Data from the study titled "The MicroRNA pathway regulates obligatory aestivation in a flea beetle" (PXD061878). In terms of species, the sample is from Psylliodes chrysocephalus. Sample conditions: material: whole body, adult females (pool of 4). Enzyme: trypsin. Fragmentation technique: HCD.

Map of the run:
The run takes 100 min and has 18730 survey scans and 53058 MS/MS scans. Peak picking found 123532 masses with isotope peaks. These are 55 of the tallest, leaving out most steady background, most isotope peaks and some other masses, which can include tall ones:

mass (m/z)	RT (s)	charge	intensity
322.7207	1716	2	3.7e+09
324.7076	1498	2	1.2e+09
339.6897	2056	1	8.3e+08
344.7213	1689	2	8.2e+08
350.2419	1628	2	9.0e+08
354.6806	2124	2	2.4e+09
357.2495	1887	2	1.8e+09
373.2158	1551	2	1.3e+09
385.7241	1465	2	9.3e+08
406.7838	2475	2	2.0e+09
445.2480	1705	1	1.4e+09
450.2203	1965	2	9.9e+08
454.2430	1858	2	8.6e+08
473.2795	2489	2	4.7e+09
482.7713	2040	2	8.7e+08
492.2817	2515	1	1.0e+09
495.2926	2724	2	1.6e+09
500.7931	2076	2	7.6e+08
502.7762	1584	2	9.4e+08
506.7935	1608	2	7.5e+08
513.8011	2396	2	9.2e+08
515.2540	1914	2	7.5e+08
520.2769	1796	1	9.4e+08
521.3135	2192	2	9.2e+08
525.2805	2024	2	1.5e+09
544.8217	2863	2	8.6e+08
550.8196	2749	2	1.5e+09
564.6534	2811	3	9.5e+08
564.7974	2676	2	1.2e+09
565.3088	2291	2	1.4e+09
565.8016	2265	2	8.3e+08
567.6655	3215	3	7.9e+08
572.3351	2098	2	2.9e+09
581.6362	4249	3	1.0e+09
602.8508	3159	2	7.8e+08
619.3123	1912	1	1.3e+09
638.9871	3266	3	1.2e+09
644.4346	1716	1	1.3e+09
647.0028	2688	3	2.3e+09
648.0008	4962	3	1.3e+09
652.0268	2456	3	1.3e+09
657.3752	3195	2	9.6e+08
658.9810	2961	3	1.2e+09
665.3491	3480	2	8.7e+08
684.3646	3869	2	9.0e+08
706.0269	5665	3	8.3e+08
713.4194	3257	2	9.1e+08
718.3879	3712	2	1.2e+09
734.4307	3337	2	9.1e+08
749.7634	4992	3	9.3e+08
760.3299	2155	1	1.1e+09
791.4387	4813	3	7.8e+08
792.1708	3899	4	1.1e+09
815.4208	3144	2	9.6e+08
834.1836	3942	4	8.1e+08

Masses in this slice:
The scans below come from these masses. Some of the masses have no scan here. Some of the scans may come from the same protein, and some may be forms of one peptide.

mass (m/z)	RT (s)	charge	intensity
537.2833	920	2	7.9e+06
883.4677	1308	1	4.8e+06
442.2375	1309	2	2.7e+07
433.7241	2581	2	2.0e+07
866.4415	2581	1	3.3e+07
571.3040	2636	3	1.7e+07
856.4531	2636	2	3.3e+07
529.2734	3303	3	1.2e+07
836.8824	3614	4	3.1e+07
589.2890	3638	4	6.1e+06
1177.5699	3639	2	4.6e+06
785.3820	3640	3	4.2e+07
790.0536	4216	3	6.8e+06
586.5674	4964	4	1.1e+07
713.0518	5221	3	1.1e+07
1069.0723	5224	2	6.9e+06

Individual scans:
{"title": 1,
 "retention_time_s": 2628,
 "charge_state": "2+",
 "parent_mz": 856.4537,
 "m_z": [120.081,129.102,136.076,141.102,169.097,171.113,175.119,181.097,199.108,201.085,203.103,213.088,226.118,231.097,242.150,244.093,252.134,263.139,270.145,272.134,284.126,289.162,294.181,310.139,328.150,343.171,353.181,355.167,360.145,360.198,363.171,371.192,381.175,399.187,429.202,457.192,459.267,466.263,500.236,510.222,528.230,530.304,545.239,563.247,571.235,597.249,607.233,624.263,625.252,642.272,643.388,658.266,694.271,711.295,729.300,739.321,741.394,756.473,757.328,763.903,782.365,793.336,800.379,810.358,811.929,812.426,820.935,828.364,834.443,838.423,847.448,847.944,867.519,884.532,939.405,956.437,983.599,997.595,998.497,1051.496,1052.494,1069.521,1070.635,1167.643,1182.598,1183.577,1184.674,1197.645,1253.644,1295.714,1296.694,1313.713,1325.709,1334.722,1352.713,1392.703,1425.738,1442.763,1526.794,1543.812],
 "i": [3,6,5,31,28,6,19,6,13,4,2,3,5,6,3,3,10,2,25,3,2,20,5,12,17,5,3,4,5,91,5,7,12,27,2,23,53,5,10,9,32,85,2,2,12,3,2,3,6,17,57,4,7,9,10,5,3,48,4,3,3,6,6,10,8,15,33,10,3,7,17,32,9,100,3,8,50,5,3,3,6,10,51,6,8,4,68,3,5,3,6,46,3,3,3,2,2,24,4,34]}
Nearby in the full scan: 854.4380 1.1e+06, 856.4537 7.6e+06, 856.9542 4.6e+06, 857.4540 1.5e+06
Possible identities:
1. APTEENSVQLLAVANR: 0.99
From: Serpin domain-containing protein (PSYICH_LOCUS8965, A0A9P0GFL0)
Peaks accounted for: a2 at 141.102 | b2 at 169.097 | int AV at 171.113 | y1 at 175.119 | int PT-H2O at 181.097 | int PT at 199.108 | int TE-CO at 203.103 | int TE-H2O at 213.088 | int TE at 231.097 | a3 at 242.150 | int EN at 244.093 | b3-H2O at 252.134 | b3 at 270.145 | y2-NH3 at 272.134 | y2 at 289.162 | int PTE-H2O at 310.139 | int PTE at 328.150 | y3-NH3 at 343.171 | y3 at 360.198 | a4 at 371.192 | b4-H2O at 381.175 | b4 at 399.187 | int PTEE at 457.192 | y4 at 459.267 | a5 at 500.236 | b5-H2O at 510.222 | b5 at 528.230 | y5 at 530.304 | int PTEEN at 571.235 | b6-H2O at 624.263 | b6-NH3 at 625.252 | b6 at 642.272 | y6 at 643.388 | int PTEENS at 658.266 | b7-H2O at 711.295 | b7 at 729.300 | y7 at 756.473 | b8-H2O at 810.358 | y15-H2O^2 at 811.929 | y15-NH3^2 at 812.426 | y15^2 at 820.935 | parent-H2O^2 at 847.448 | parent-NH3^2 at 847.944 | y8 at 884.532 | b9-NH3 at 939.405 | b9 at 956.437 | y9 at 983.599 | b10-H2O at 1051.496 | b10-NH3 at 1052.494 | b10 at 1069.521 | y10 at 1070.635 | y11-NH3 at 1167.643 | b11 at 1182.598 | y11 at 1184.674 | b12 at 1253.644 | y12-H2O at 1295.714 | y12-NH3 at 1296.694 | y12 at 1313.713 | b13 at 1352.713 | y13-NH3 at 1425.738 | y13 at 1442.763 | y14-NH3 at 1526.794 | y14 at 1543.812

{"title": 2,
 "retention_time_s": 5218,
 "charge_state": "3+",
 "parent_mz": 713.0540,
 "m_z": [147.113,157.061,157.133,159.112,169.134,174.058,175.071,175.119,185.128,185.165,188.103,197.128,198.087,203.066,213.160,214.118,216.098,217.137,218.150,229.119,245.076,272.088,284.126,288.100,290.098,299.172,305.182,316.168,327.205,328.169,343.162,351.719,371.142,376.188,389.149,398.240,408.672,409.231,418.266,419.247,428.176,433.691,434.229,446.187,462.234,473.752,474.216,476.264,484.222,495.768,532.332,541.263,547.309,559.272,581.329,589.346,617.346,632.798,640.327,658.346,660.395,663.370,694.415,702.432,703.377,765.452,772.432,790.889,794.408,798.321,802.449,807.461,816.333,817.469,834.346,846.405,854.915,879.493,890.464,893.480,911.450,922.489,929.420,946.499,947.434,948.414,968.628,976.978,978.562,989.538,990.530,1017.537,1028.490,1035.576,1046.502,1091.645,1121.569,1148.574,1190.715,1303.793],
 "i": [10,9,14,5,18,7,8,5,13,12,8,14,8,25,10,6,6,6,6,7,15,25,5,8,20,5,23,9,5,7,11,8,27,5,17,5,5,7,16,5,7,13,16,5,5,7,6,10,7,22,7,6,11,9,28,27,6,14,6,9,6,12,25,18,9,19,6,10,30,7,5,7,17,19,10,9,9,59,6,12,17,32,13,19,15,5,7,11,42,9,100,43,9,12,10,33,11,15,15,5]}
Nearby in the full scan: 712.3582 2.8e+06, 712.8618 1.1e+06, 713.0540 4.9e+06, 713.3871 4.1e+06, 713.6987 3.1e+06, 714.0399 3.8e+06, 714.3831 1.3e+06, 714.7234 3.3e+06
Possible identities:
1. SDSVSDATALVLVNALYLSAK: 0.99
From: Serpin domain-containing protein (PSYICH_LOCUS8965, A0A9P0GFL0)
Peaks accounted for: y1 at 147.113 | a2 at 175.071 | b2 at 203.066 | y2 at 218.150 | b3-H2O at 272.088 | b3 at 290.098 | int NAL at 299.172 | y3 at 305.182 | int LVN at 327.205 | int LVNA at 398.240 | y4 at 418.266 | int NALY at 462.234 | y5 at 581.329 | y6 at 694.415 | y7 at 765.452 | b9-H2O at 816.333 | b9 at 834.346 | y8 at 879.493 | b10-H2O at 929.420 | b10 at 947.434 | y9 at 978.562 | b11-H2O at 1028.490 | b11 at 1046.502 | y10 at 1091.645 | y11 at 1190.715 | y12 at 1303.793

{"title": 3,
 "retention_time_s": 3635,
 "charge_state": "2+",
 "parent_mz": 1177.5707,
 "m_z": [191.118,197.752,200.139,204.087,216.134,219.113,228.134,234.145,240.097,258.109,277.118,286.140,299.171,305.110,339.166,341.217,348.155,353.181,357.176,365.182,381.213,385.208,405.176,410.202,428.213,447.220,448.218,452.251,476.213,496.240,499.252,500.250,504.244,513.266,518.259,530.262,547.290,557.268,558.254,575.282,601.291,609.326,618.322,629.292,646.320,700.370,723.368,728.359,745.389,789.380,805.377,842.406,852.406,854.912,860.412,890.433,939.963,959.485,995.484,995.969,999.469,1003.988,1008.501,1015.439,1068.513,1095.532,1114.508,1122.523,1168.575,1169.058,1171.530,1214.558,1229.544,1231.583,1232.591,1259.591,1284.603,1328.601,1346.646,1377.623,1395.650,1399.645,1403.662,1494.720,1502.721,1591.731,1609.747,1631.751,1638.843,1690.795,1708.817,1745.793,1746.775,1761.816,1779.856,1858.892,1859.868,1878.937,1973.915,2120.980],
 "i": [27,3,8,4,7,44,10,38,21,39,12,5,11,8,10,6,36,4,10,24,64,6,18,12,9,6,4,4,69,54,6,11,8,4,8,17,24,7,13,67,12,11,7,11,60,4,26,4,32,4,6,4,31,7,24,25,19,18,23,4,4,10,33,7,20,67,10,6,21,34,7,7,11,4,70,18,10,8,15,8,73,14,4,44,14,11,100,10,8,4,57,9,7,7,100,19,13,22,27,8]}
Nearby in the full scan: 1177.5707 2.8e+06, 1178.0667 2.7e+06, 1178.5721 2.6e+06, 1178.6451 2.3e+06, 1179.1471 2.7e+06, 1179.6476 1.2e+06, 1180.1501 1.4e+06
Possible identities:
1. AFEQVAVDVYHSGVENIDFSK: 0.99
From: Serpin domain-containing protein (PSYICH_LOCUS8965, A0A9P0GFL0)
Peaks accounted for: a2 at 191.118 | int QV-CO at 200.139 | y2-H2O at 216.134 | b2 at 219.113 | int QV at 228.134 | y2 at 234.145 | int EQ-H2O at 240.097 | int EQ at 258.109 | int FE at 277.118 | int AVD at 286.140 | int QVA at 299.171 | int EQV-H2O at 339.166 | b3 at 348.155 | int EQV at 357.176 | y3 at 381.213 | int VAVD at 385.208 | int FEQ at 405.176 | int EQVA at 428.213 | a4 at 448.218 | b4 at 476.213 | y4 at 496.240 | int FEQV at 504.244 | a5 at 547.290 | b5-H2O at 557.268 | b5-NH3 at 558.254 | b5 at 575.282 | y5 at 609.326 | a6 at 618.322 | b6-NH3 at 629.292 | b6 at 646.320 | y6 at 723.368 | b7-NH3 at 728.359 | b7 at 745.389 | y14^2 at 805.377 | b8-H2O at 842.406 | y7 at 852.406 | y15^2 at 854.912 | b8 at 860.412 | y16^2 at 890.433 | y17^2 at 939.963 | b9 at 959.485 | y18-NH3^2 at 995.484 | y18^2 at 1003.988 | y9 at 1008.501 | y19^2 at 1068.513 | y10 at 1095.532 | parent-H2O^2 at 1168.575 | parent-NH3^2 at 1169.058 | y11 at 1232.591 | b11 at 1259.591 | b12 at 1346.646 | y12 at 1395.650 | b13 at 1403.662 | y13 at 1494.720 | b14 at 1502.721 | y14-H2O at 1591.731 | y14 at 1609.747 | b15 at 1631.751 | y15-H2O at 1690.795 | y15 at 1708.817 | b16 at 1745.793 | y16 at 1779.856 | b17 at 1858.892 | y17 at 1878.937 | b18 at 1973.915 | b19 at 2120.980

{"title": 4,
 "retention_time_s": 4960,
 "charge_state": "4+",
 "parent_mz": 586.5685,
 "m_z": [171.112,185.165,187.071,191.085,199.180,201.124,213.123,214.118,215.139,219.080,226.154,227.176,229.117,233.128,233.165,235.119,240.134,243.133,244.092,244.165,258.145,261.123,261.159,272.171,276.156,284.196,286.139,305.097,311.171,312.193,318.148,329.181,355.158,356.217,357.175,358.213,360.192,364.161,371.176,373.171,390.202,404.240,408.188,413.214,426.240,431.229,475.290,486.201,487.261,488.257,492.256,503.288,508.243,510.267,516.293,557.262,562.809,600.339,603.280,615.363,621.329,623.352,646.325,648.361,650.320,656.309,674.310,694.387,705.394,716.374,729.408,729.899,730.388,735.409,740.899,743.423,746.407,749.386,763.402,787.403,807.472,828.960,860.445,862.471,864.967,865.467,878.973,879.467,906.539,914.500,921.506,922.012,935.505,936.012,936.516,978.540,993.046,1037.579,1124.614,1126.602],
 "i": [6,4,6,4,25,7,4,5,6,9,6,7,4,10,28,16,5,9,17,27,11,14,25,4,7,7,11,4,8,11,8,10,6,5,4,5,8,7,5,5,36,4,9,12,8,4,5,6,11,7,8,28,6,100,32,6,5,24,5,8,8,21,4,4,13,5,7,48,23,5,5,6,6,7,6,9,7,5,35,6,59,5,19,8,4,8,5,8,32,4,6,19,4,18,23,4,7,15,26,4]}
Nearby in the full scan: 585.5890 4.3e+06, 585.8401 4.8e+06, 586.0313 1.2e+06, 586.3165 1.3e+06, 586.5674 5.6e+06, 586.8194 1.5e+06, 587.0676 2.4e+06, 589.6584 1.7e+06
Possible identities:
1. FLELPYVADGLSMVIALPHEK as its M+1 isotope: 0.99
From: Serpin domain-containing protein (PSYICH_LOCUS8965, A0A9P0GFL0)
Peaks accounted for: int VA at 171.112 | int AD at 187.071 | int SM-CO at 191.085 | int LS at 201.124 | int LE-CO at 215.139 | int SM at 219.080 | int PY-CO at 233.128 | a2 at 233.165 | int PH at 235.119 | int LE at 243.133 | int ADG at 244.092 | y2-H2O at 258.145 | int PY at 261.123 | b2 at 261.159 | y2 at 276.156 | int VIA at 284.196 | int VAD at 286.139 | int SMV at 318.148 | int LEL at 356.217 | int ADGL at 357.175 | int PYV at 360.192 | int PHE at 364.161 | int DGLS at 373.171 | b3 at 390.202 | y7^2 at 404.240 | y3 at 413.214 | int PYVA at 431.229 | a4 at 475.290 | y4-H2O at 492.256 | b4 at 503.288 | y4 at 510.267 | y10^2 at 562.809 | b5 at 600.339 | int PYVADG at 603.280 | y5 at 623.352 | y6 at 694.387 | a6 at 735.409 | y14^2 at 740.899 | b6 at 763.402 | y7 at 807.472 | b7 at 862.471 | y8 at 906.539 | y9 at 1037.579 | y10 at 1124.614

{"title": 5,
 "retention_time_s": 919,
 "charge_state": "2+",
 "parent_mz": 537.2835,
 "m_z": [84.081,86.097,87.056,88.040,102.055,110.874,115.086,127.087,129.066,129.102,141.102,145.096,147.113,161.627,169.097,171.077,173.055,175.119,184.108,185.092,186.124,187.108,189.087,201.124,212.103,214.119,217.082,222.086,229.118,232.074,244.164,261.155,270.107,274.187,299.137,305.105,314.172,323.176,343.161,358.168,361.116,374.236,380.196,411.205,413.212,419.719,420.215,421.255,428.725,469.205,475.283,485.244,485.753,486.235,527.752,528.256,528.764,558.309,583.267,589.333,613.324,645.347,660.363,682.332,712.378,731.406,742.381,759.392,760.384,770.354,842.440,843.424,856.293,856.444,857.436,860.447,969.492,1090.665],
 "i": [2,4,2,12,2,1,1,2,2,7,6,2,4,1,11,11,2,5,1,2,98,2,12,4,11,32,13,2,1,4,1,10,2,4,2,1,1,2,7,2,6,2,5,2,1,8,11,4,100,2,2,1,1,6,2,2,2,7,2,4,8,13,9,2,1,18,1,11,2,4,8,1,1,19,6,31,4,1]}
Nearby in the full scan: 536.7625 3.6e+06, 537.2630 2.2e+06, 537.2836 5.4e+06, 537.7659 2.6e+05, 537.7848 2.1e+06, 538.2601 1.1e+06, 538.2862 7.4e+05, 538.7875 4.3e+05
Possible identities:
1. NVEAANTINK: 0.99
From: Serpin domain-containing protein (PSYICH_LOCUS8965, A0A9P0GFL0)
Peaks accounted for: Imm-K-NH3 at 84.081 | Imm-L/I at 86.097 | a1 at 87.056 | Imm-E at 102.055 | y1-H2O at 129.102 | y1 at 147.113 | a2 at 186.124 | b2 at 214.119 | y2 at 261.155 | b3 at 343.161 | y3 at 374.236 | y4 at 475.283 | parent-NH3^2 at 528.764 | y5 at 589.333 | y6 at 660.363 | y7 at 731.406 | y8-H2O at 842.440 | y8-NH3 at 843.424 | y8 at 860.447

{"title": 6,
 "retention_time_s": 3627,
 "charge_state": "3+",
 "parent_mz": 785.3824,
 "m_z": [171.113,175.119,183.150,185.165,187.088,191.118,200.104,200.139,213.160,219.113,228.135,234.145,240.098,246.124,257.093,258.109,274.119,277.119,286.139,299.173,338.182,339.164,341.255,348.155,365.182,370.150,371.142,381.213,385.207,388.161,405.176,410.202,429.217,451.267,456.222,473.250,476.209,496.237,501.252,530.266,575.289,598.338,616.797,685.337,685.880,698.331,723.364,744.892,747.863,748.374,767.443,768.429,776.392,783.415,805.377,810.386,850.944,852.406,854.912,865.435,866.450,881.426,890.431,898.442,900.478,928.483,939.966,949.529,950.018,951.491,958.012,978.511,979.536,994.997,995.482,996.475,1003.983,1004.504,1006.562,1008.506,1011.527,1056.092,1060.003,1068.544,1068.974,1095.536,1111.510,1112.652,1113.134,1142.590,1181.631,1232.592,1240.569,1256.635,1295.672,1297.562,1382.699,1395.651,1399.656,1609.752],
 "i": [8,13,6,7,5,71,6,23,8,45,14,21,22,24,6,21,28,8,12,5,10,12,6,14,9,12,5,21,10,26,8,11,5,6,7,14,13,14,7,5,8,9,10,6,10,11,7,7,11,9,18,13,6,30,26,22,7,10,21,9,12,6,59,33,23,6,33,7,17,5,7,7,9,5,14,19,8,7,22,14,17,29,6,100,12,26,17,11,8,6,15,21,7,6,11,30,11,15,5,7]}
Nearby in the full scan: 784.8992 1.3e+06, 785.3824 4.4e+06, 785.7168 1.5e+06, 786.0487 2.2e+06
The same neutral mass as scan 3, in a different charge state and at about the same time. Recurring here: scan 3's y11, y12, y14, y14^2, y15^2, y16^2, y17^2 and y18^2.
Possible identities:
1. AFEQVAVDVYHSGVENIDFSK: 0.99
From: Serpin domain-containing protein (PSYICH_LOCUS8965, A0A9P0GFL0)
Peaks accounted for: a2 at 191.118 | b2 at 219.113 | y2 at 234.145 | int AVD at 286.139 | int QVA at 299.173 | b3 at 348.155 | y3 at 381.213 | int VAVD at 385.207 | int FEQ at 405.176 | b4 at 476.209 | y4 at 496.237 | b5 at 575.289 | y11^2 at 616.797 | y12^2 at 698.331 | y6 at 723.364 | y13^2 at 747.863 | y14^2 at 805.377 | y7 at 852.406 | y15^2 at 854.912 | y16-H2O^2 at 881.426 | y16^2 at 890.431 | y17^2 at 939.966 | y18-H2O^2 at 994.997 | y18-NH3^2 at 995.482 | y18^2 at 1003.983 | y9 at 1008.506 | y19-NH3^2 at 1060.003 | y10 at 1095.536 | y11 at 1232.592 | y12 at 1395.651 | y14 at 1609.752
Looks chimeric with: WSNIGLDGQFIYR, charge 2, m/z 784.90; its peaks: y1 at 175.119 | b2 at 274.119 | y2 at 338.182 | b3 at 388.161 | y3 at 451.267 | y4 at 598.338 | y6 at 783.415 | y7 at 898.442 | y8 at 1011.527 | y9 at 1068.544 | y10 at 1181.631 | y11 at 1295.672 | y12 at 1382.699

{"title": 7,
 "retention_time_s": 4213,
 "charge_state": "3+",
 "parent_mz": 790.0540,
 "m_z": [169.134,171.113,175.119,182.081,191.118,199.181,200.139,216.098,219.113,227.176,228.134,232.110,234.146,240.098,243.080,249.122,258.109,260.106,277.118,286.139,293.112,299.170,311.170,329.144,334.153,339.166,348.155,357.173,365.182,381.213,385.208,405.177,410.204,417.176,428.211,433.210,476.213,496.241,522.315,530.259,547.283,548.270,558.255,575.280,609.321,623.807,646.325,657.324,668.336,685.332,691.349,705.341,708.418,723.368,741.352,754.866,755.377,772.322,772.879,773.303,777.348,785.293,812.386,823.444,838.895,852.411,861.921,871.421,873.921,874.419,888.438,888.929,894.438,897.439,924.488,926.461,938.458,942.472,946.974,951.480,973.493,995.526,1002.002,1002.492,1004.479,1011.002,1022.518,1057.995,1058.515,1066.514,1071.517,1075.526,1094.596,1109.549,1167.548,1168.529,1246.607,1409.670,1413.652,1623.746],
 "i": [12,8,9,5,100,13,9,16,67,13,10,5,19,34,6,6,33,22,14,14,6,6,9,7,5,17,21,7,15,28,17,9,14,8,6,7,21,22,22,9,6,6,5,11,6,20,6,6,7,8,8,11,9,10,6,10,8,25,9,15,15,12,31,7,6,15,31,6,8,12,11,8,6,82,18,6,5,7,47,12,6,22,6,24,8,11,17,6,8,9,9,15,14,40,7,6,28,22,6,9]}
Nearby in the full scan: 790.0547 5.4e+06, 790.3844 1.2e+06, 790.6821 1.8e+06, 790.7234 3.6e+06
Possible identities: no peptide assigned

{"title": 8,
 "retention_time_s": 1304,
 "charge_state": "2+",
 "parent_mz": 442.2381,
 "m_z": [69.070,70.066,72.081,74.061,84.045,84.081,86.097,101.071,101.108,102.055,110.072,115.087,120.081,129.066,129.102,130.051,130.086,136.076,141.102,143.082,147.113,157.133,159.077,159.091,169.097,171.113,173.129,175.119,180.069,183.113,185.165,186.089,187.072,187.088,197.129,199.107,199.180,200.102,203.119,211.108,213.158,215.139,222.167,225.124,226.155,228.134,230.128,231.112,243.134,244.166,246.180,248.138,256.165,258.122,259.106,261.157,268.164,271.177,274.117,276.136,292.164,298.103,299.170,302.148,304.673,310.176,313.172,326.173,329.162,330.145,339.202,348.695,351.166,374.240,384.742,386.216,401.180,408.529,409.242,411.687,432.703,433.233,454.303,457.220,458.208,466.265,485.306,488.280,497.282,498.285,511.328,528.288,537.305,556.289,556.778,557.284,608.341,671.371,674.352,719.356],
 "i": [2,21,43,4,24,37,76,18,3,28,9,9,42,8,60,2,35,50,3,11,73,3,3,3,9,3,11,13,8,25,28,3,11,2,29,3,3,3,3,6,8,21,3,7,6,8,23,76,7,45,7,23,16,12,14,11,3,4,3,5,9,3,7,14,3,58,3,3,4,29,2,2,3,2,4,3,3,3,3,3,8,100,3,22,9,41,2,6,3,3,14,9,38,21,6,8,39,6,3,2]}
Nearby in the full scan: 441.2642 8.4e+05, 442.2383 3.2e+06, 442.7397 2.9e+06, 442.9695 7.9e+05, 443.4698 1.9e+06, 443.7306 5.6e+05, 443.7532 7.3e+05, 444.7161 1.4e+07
Possible identities:
1. QFAAGVYK: 0.99
From: Serpin domain-containing protein (PSYICH_LOCUS8965, A0A9P0GFL0)
Peaks accounted for: Imm-V at 72.081 | Imm-Q-NH3 at 84.045 | Imm-K-NH3 at 84.081 | a1 at 101.071 | Imm-K at 101.108 | int AA-CO at 115.087 | Imm-F at 120.081 | int AG at 129.066 | y1-H2O at 129.102 | y1-NH3 at 130.086 | Imm-Y at 136.076 | int AA at 143.082 | y1 at 147.113 | int AAG at 200.102 | y4-NH3^2 at 225.124 | int AGV at 228.134 | a2 at 248.138 | b2-H2O at 258.122 | b2-NH3 at 259.106 | b2 at 276.136 | y2-H2O at 292.164 | int AAGV at 299.170 | y6^2 at 304.673 | y2 at 310.176 | b3-H2O at 329.162 | b3-NH3 at 330.145 | b4-NH3 at 401.180 | y3 at 409.242 | parent-H2O^2 at 433.233 | b5-H2O at 457.220 | b5-NH3 at 458.208 | y4 at 466.265 | y5 at 537.305 | b6-H2O at 556.289 | y6 at 608.341 | b7-H2O at 719.356

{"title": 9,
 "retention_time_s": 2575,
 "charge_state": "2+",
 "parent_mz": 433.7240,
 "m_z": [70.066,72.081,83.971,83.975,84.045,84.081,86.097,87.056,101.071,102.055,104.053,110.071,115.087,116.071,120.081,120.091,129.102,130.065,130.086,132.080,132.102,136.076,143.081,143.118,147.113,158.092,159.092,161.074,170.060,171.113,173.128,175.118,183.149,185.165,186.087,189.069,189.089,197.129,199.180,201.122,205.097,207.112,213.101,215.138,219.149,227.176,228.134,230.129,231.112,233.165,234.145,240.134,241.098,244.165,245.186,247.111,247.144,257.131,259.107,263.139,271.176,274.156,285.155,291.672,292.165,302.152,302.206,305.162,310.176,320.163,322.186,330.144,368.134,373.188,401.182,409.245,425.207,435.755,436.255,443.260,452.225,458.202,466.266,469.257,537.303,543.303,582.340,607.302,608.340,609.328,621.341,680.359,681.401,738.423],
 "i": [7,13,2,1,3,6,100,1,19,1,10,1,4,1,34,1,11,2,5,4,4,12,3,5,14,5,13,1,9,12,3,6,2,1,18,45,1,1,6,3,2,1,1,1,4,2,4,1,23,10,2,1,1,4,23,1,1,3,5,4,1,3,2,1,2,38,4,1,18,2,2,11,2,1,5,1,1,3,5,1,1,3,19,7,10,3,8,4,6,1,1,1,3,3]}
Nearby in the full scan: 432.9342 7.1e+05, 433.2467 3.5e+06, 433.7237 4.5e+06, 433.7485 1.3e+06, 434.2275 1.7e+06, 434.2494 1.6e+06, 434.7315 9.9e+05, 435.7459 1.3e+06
Against scan 8, this peptide measures about 17.03 Da lighter. The peaks in common include that scan's y1, y2, y3, y4, y5 and y6. Shifted by that mass: scan 8's b2 to 259.107.
Possible identities:
1. [Gln->pyro-Glu]-QFAAGVYK: 0.99
From: Serpin domain-containing protein (PSYICH_LOCUS8965, A0A9P0GFL0)
Peaks accounted for: Imm-V at 72.081 | a1 at 84.045 | Imm-K-NH3 at 84.081 | Imm-Q at 101.071 | Imm-F at 120.081 | y1-H2O at 129.102 | y1-NH3 at 130.086 | Imm-Y at 136.076 | y1 at 147.113 | int AGV at 228.134 | a2 at 231.112 | b2-H2O at 241.098 | b2 at 259.107 | y2-H2O at 292.165 | a3 at 302.152 | y2 at 310.176 | int GVY at 320.163 | b3 at 330.144 | a4 at 373.188 | b4 at 401.182 | y3 at 409.245 | parent-NH3^2 at 425.207 | b5 at 458.202 | y4 at 466.266 | y5 at 537.303 | y6 at 608.340

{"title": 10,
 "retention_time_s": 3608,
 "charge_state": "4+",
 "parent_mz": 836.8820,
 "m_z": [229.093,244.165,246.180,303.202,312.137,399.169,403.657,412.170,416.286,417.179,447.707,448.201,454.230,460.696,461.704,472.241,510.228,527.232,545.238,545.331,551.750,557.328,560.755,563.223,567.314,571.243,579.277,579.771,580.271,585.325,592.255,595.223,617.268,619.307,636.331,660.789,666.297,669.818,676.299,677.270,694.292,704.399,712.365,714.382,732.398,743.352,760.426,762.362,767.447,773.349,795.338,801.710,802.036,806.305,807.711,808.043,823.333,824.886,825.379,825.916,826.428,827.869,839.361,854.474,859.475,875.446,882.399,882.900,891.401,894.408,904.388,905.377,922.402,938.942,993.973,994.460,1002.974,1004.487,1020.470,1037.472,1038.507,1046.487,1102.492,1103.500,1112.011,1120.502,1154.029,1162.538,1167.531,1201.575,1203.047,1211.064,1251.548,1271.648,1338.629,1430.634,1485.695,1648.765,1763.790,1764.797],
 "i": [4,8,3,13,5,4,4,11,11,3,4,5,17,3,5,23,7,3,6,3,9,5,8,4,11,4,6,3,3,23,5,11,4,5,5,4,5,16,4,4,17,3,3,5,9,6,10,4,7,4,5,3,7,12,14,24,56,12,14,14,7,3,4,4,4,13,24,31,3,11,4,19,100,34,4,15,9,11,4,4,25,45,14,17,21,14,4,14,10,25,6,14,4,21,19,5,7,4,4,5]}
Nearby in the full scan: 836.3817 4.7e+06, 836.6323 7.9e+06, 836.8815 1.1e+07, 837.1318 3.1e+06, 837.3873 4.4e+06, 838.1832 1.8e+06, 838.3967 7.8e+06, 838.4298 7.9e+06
Possible identities:
1. NNNDHVEVPTMSQIDYFHYYDNTELGVK as its M+2 isotope: 0.99
From: Serpin domain-containing protein (PSYICH_LOCUS8965, A0A9P0GFL0)
Peaks accounted for: b2 at 229.093 | y2 at 246.180 | y3 at 303.202 | b7-NH3^2 at 403.657 | b7^2 at 412.170 | y4 at 416.286 | int PTMS at 417.179 | int YFH at 448.201 | b8^2 at 461.704 | b9^2 at 510.228 | int PTMSQ at 545.238 | y5 at 545.331 | b10-H2O^2 at 551.750 | b10^2 at 560.755 | int DYFH at 563.223 | b5 at 595.223 | b11-H2O^2 at 617.268 | b12-H2O^2 at 660.789 | a6 at 666.297 | y11^2 at 669.818 | b6-NH3 at 677.270 | b6 at 694.292 | y12^2 at 743.352 | y7 at 760.426 | a7 at 795.338 | b7-NH3 at 806.305 | y20^3 at 807.711 | y20^3 isotope at 808.043 | b7 at 823.333 | y13^2 at 824.886 | b15-NH3^2 at 839.361 | y8 at 875.446 | y14^2 at 882.399 | y14^2 isotope at 882.900 | a8 at 894.408 | b8-H2O at 904.388 | b8-NH3 at 905.377 | b8 at 922.402 | y15^2 at 938.942 | y16-H2O^2 at 993.973 | y16-NH3^2 at 994.460 | y16^2 at 1002.974 | y17-H2O^2 at 1037.472 | y9 at 1038.507 | y17^2 at 1046.487 | b10-H2O at 1102.492 | y18-NH3^2 at 1103.500 | y18^2 at 1112.011 | b10 at 1120.502 | y19^2 at 1162.538 | y10 at 1201.575 | y20^2 at 1211.064 | b11 at 1251.548 | y11 at 1338.629 | y12 at 1485.695 | y13 at 1648.765 | y14 at 1763.790 | y14 isotope at 1764.797

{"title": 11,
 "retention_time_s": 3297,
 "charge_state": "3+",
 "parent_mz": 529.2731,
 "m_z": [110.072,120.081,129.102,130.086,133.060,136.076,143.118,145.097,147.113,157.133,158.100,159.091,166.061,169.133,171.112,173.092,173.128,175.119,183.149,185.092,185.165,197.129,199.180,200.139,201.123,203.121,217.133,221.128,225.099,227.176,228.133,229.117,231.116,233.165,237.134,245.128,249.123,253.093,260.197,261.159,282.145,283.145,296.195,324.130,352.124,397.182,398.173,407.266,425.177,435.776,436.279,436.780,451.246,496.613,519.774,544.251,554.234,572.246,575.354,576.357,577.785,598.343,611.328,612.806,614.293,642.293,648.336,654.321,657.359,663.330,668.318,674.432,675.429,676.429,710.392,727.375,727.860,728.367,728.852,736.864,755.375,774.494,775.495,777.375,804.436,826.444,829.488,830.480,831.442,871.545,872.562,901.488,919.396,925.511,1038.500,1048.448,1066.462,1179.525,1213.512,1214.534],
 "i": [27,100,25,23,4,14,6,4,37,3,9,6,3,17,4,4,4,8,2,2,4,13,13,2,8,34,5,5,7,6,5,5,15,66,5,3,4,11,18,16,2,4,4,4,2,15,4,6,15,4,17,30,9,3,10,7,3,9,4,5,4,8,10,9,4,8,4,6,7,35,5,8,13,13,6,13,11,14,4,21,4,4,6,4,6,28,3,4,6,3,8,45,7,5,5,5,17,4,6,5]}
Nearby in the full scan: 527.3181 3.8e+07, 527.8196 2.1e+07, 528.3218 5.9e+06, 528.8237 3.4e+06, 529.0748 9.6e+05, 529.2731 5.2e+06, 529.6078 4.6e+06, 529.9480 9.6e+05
Possible identities:
1. IFTADHPFSYFIK: 0.99
From: a variant or close relative of Serpin domain-containing protein (PSYICH_LOCUS8965, A0A9P0GFL0)
Peaks accounted for: Imm-H at 110.072 | Imm-F at 120.081 | y1-H2O at 129.102 | y1-NH3 at 130.086 | Imm-Y at 136.076 | int TA-CO at 145.097 | y1 at 147.113 | int TA at 173.092 | int PF-CO at 217.133 | int FT-CO at 221.128 | int DH-CO at 225.099 | a2 at 233.165 | int PF at 245.128 | int FT at 249.123 | int DH at 253.093 | y2 at 260.197 | b2 at 261.159 | int ADH at 324.130 | int FSY at 398.173 | y3 at 407.266 | int TADH at 425.177 | y7^2 at 451.246 | y8^2 at 519.774 | y10^2 at 612.806 | int PFSYF at 642.293 | y11-H2O^2 at 654.321 | y5 at 657.359 | y11^2 at 663.330 | y12-H2O^2 at 727.860 | y12-H2O^2 isotope at 728.367 | y12^2 at 736.864 | int PFSYFI at 755.375 | y6 at 804.436 | y7 at 901.488

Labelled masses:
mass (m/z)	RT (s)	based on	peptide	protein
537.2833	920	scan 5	NVEAANTINK	Serpin domain-containing protein (A0A9P0GFL0)
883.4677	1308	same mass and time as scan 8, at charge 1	QFAAGVYK	Serpin domain-containing protein (A0A9P0GFL0)
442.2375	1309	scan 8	QFAAGVYK	Serpin domain-containing protein (A0A9P0GFL0)
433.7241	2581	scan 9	[Gln->pyro-Glu]-QFAAGVYK	Serpin domain-containing protein (A0A9P0GFL0)
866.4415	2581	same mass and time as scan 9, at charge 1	[Gln->pyro-Glu]-QFAAGVYK	Serpin domain-containing protein (A0A9P0GFL0)
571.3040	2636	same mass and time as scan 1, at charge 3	APTEENSVQLLAVANR	Serpin domain-containing protein (A0A9P0GFL0)
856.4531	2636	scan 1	APTEENSVQLLAVANR	Serpin domain-containing protein (A0A9P0GFL0)
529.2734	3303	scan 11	IFTADHPFSYFIK	a variant or close relative of Serpin domain-containing protein (A0A9P0GFL0)
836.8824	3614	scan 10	NNNDHVEVPTMSQIDYFHYYDNTELGVK as its M+2 isotope	Serpin domain-containing protein (A0A9P0GFL0)
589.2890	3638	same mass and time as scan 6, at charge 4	AFEQVAVDVYHSGVENIDFSK	Serpin domain-containing protein (A0A9P0GFL0)
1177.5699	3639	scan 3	AFEQVAVDVYHSGVENIDFSK	Serpin domain-containing protein (A0A9P0GFL0)
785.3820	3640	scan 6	AFEQVAVDVYHSGVENIDFSK	Serpin domain-containing protein (A0A9P0GFL0)
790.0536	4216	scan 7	unlabelled	-
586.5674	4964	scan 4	FLELPYVADGLSMVIALPHEK as its M+1 isotope	Serpin domain-containing protein (A0A9P0GFL0)
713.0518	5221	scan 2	SDSVSDATALVLVNALYLSAK	Serpin domain-containing protein (A0A9P0GFL0)
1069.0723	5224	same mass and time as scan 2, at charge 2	SDSVSDATALVLVNALYLSAK	Serpin domain-containing protein (A0A9P0GFL0)

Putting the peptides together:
- Scans 1, 2, 3, 4, 5, 6, 8, 9, 10 and 11: 8 peptides of Serpin domain-containing protein (PSYICH_LOCUS8965, A0A9P0GFL0) or of its close relatives.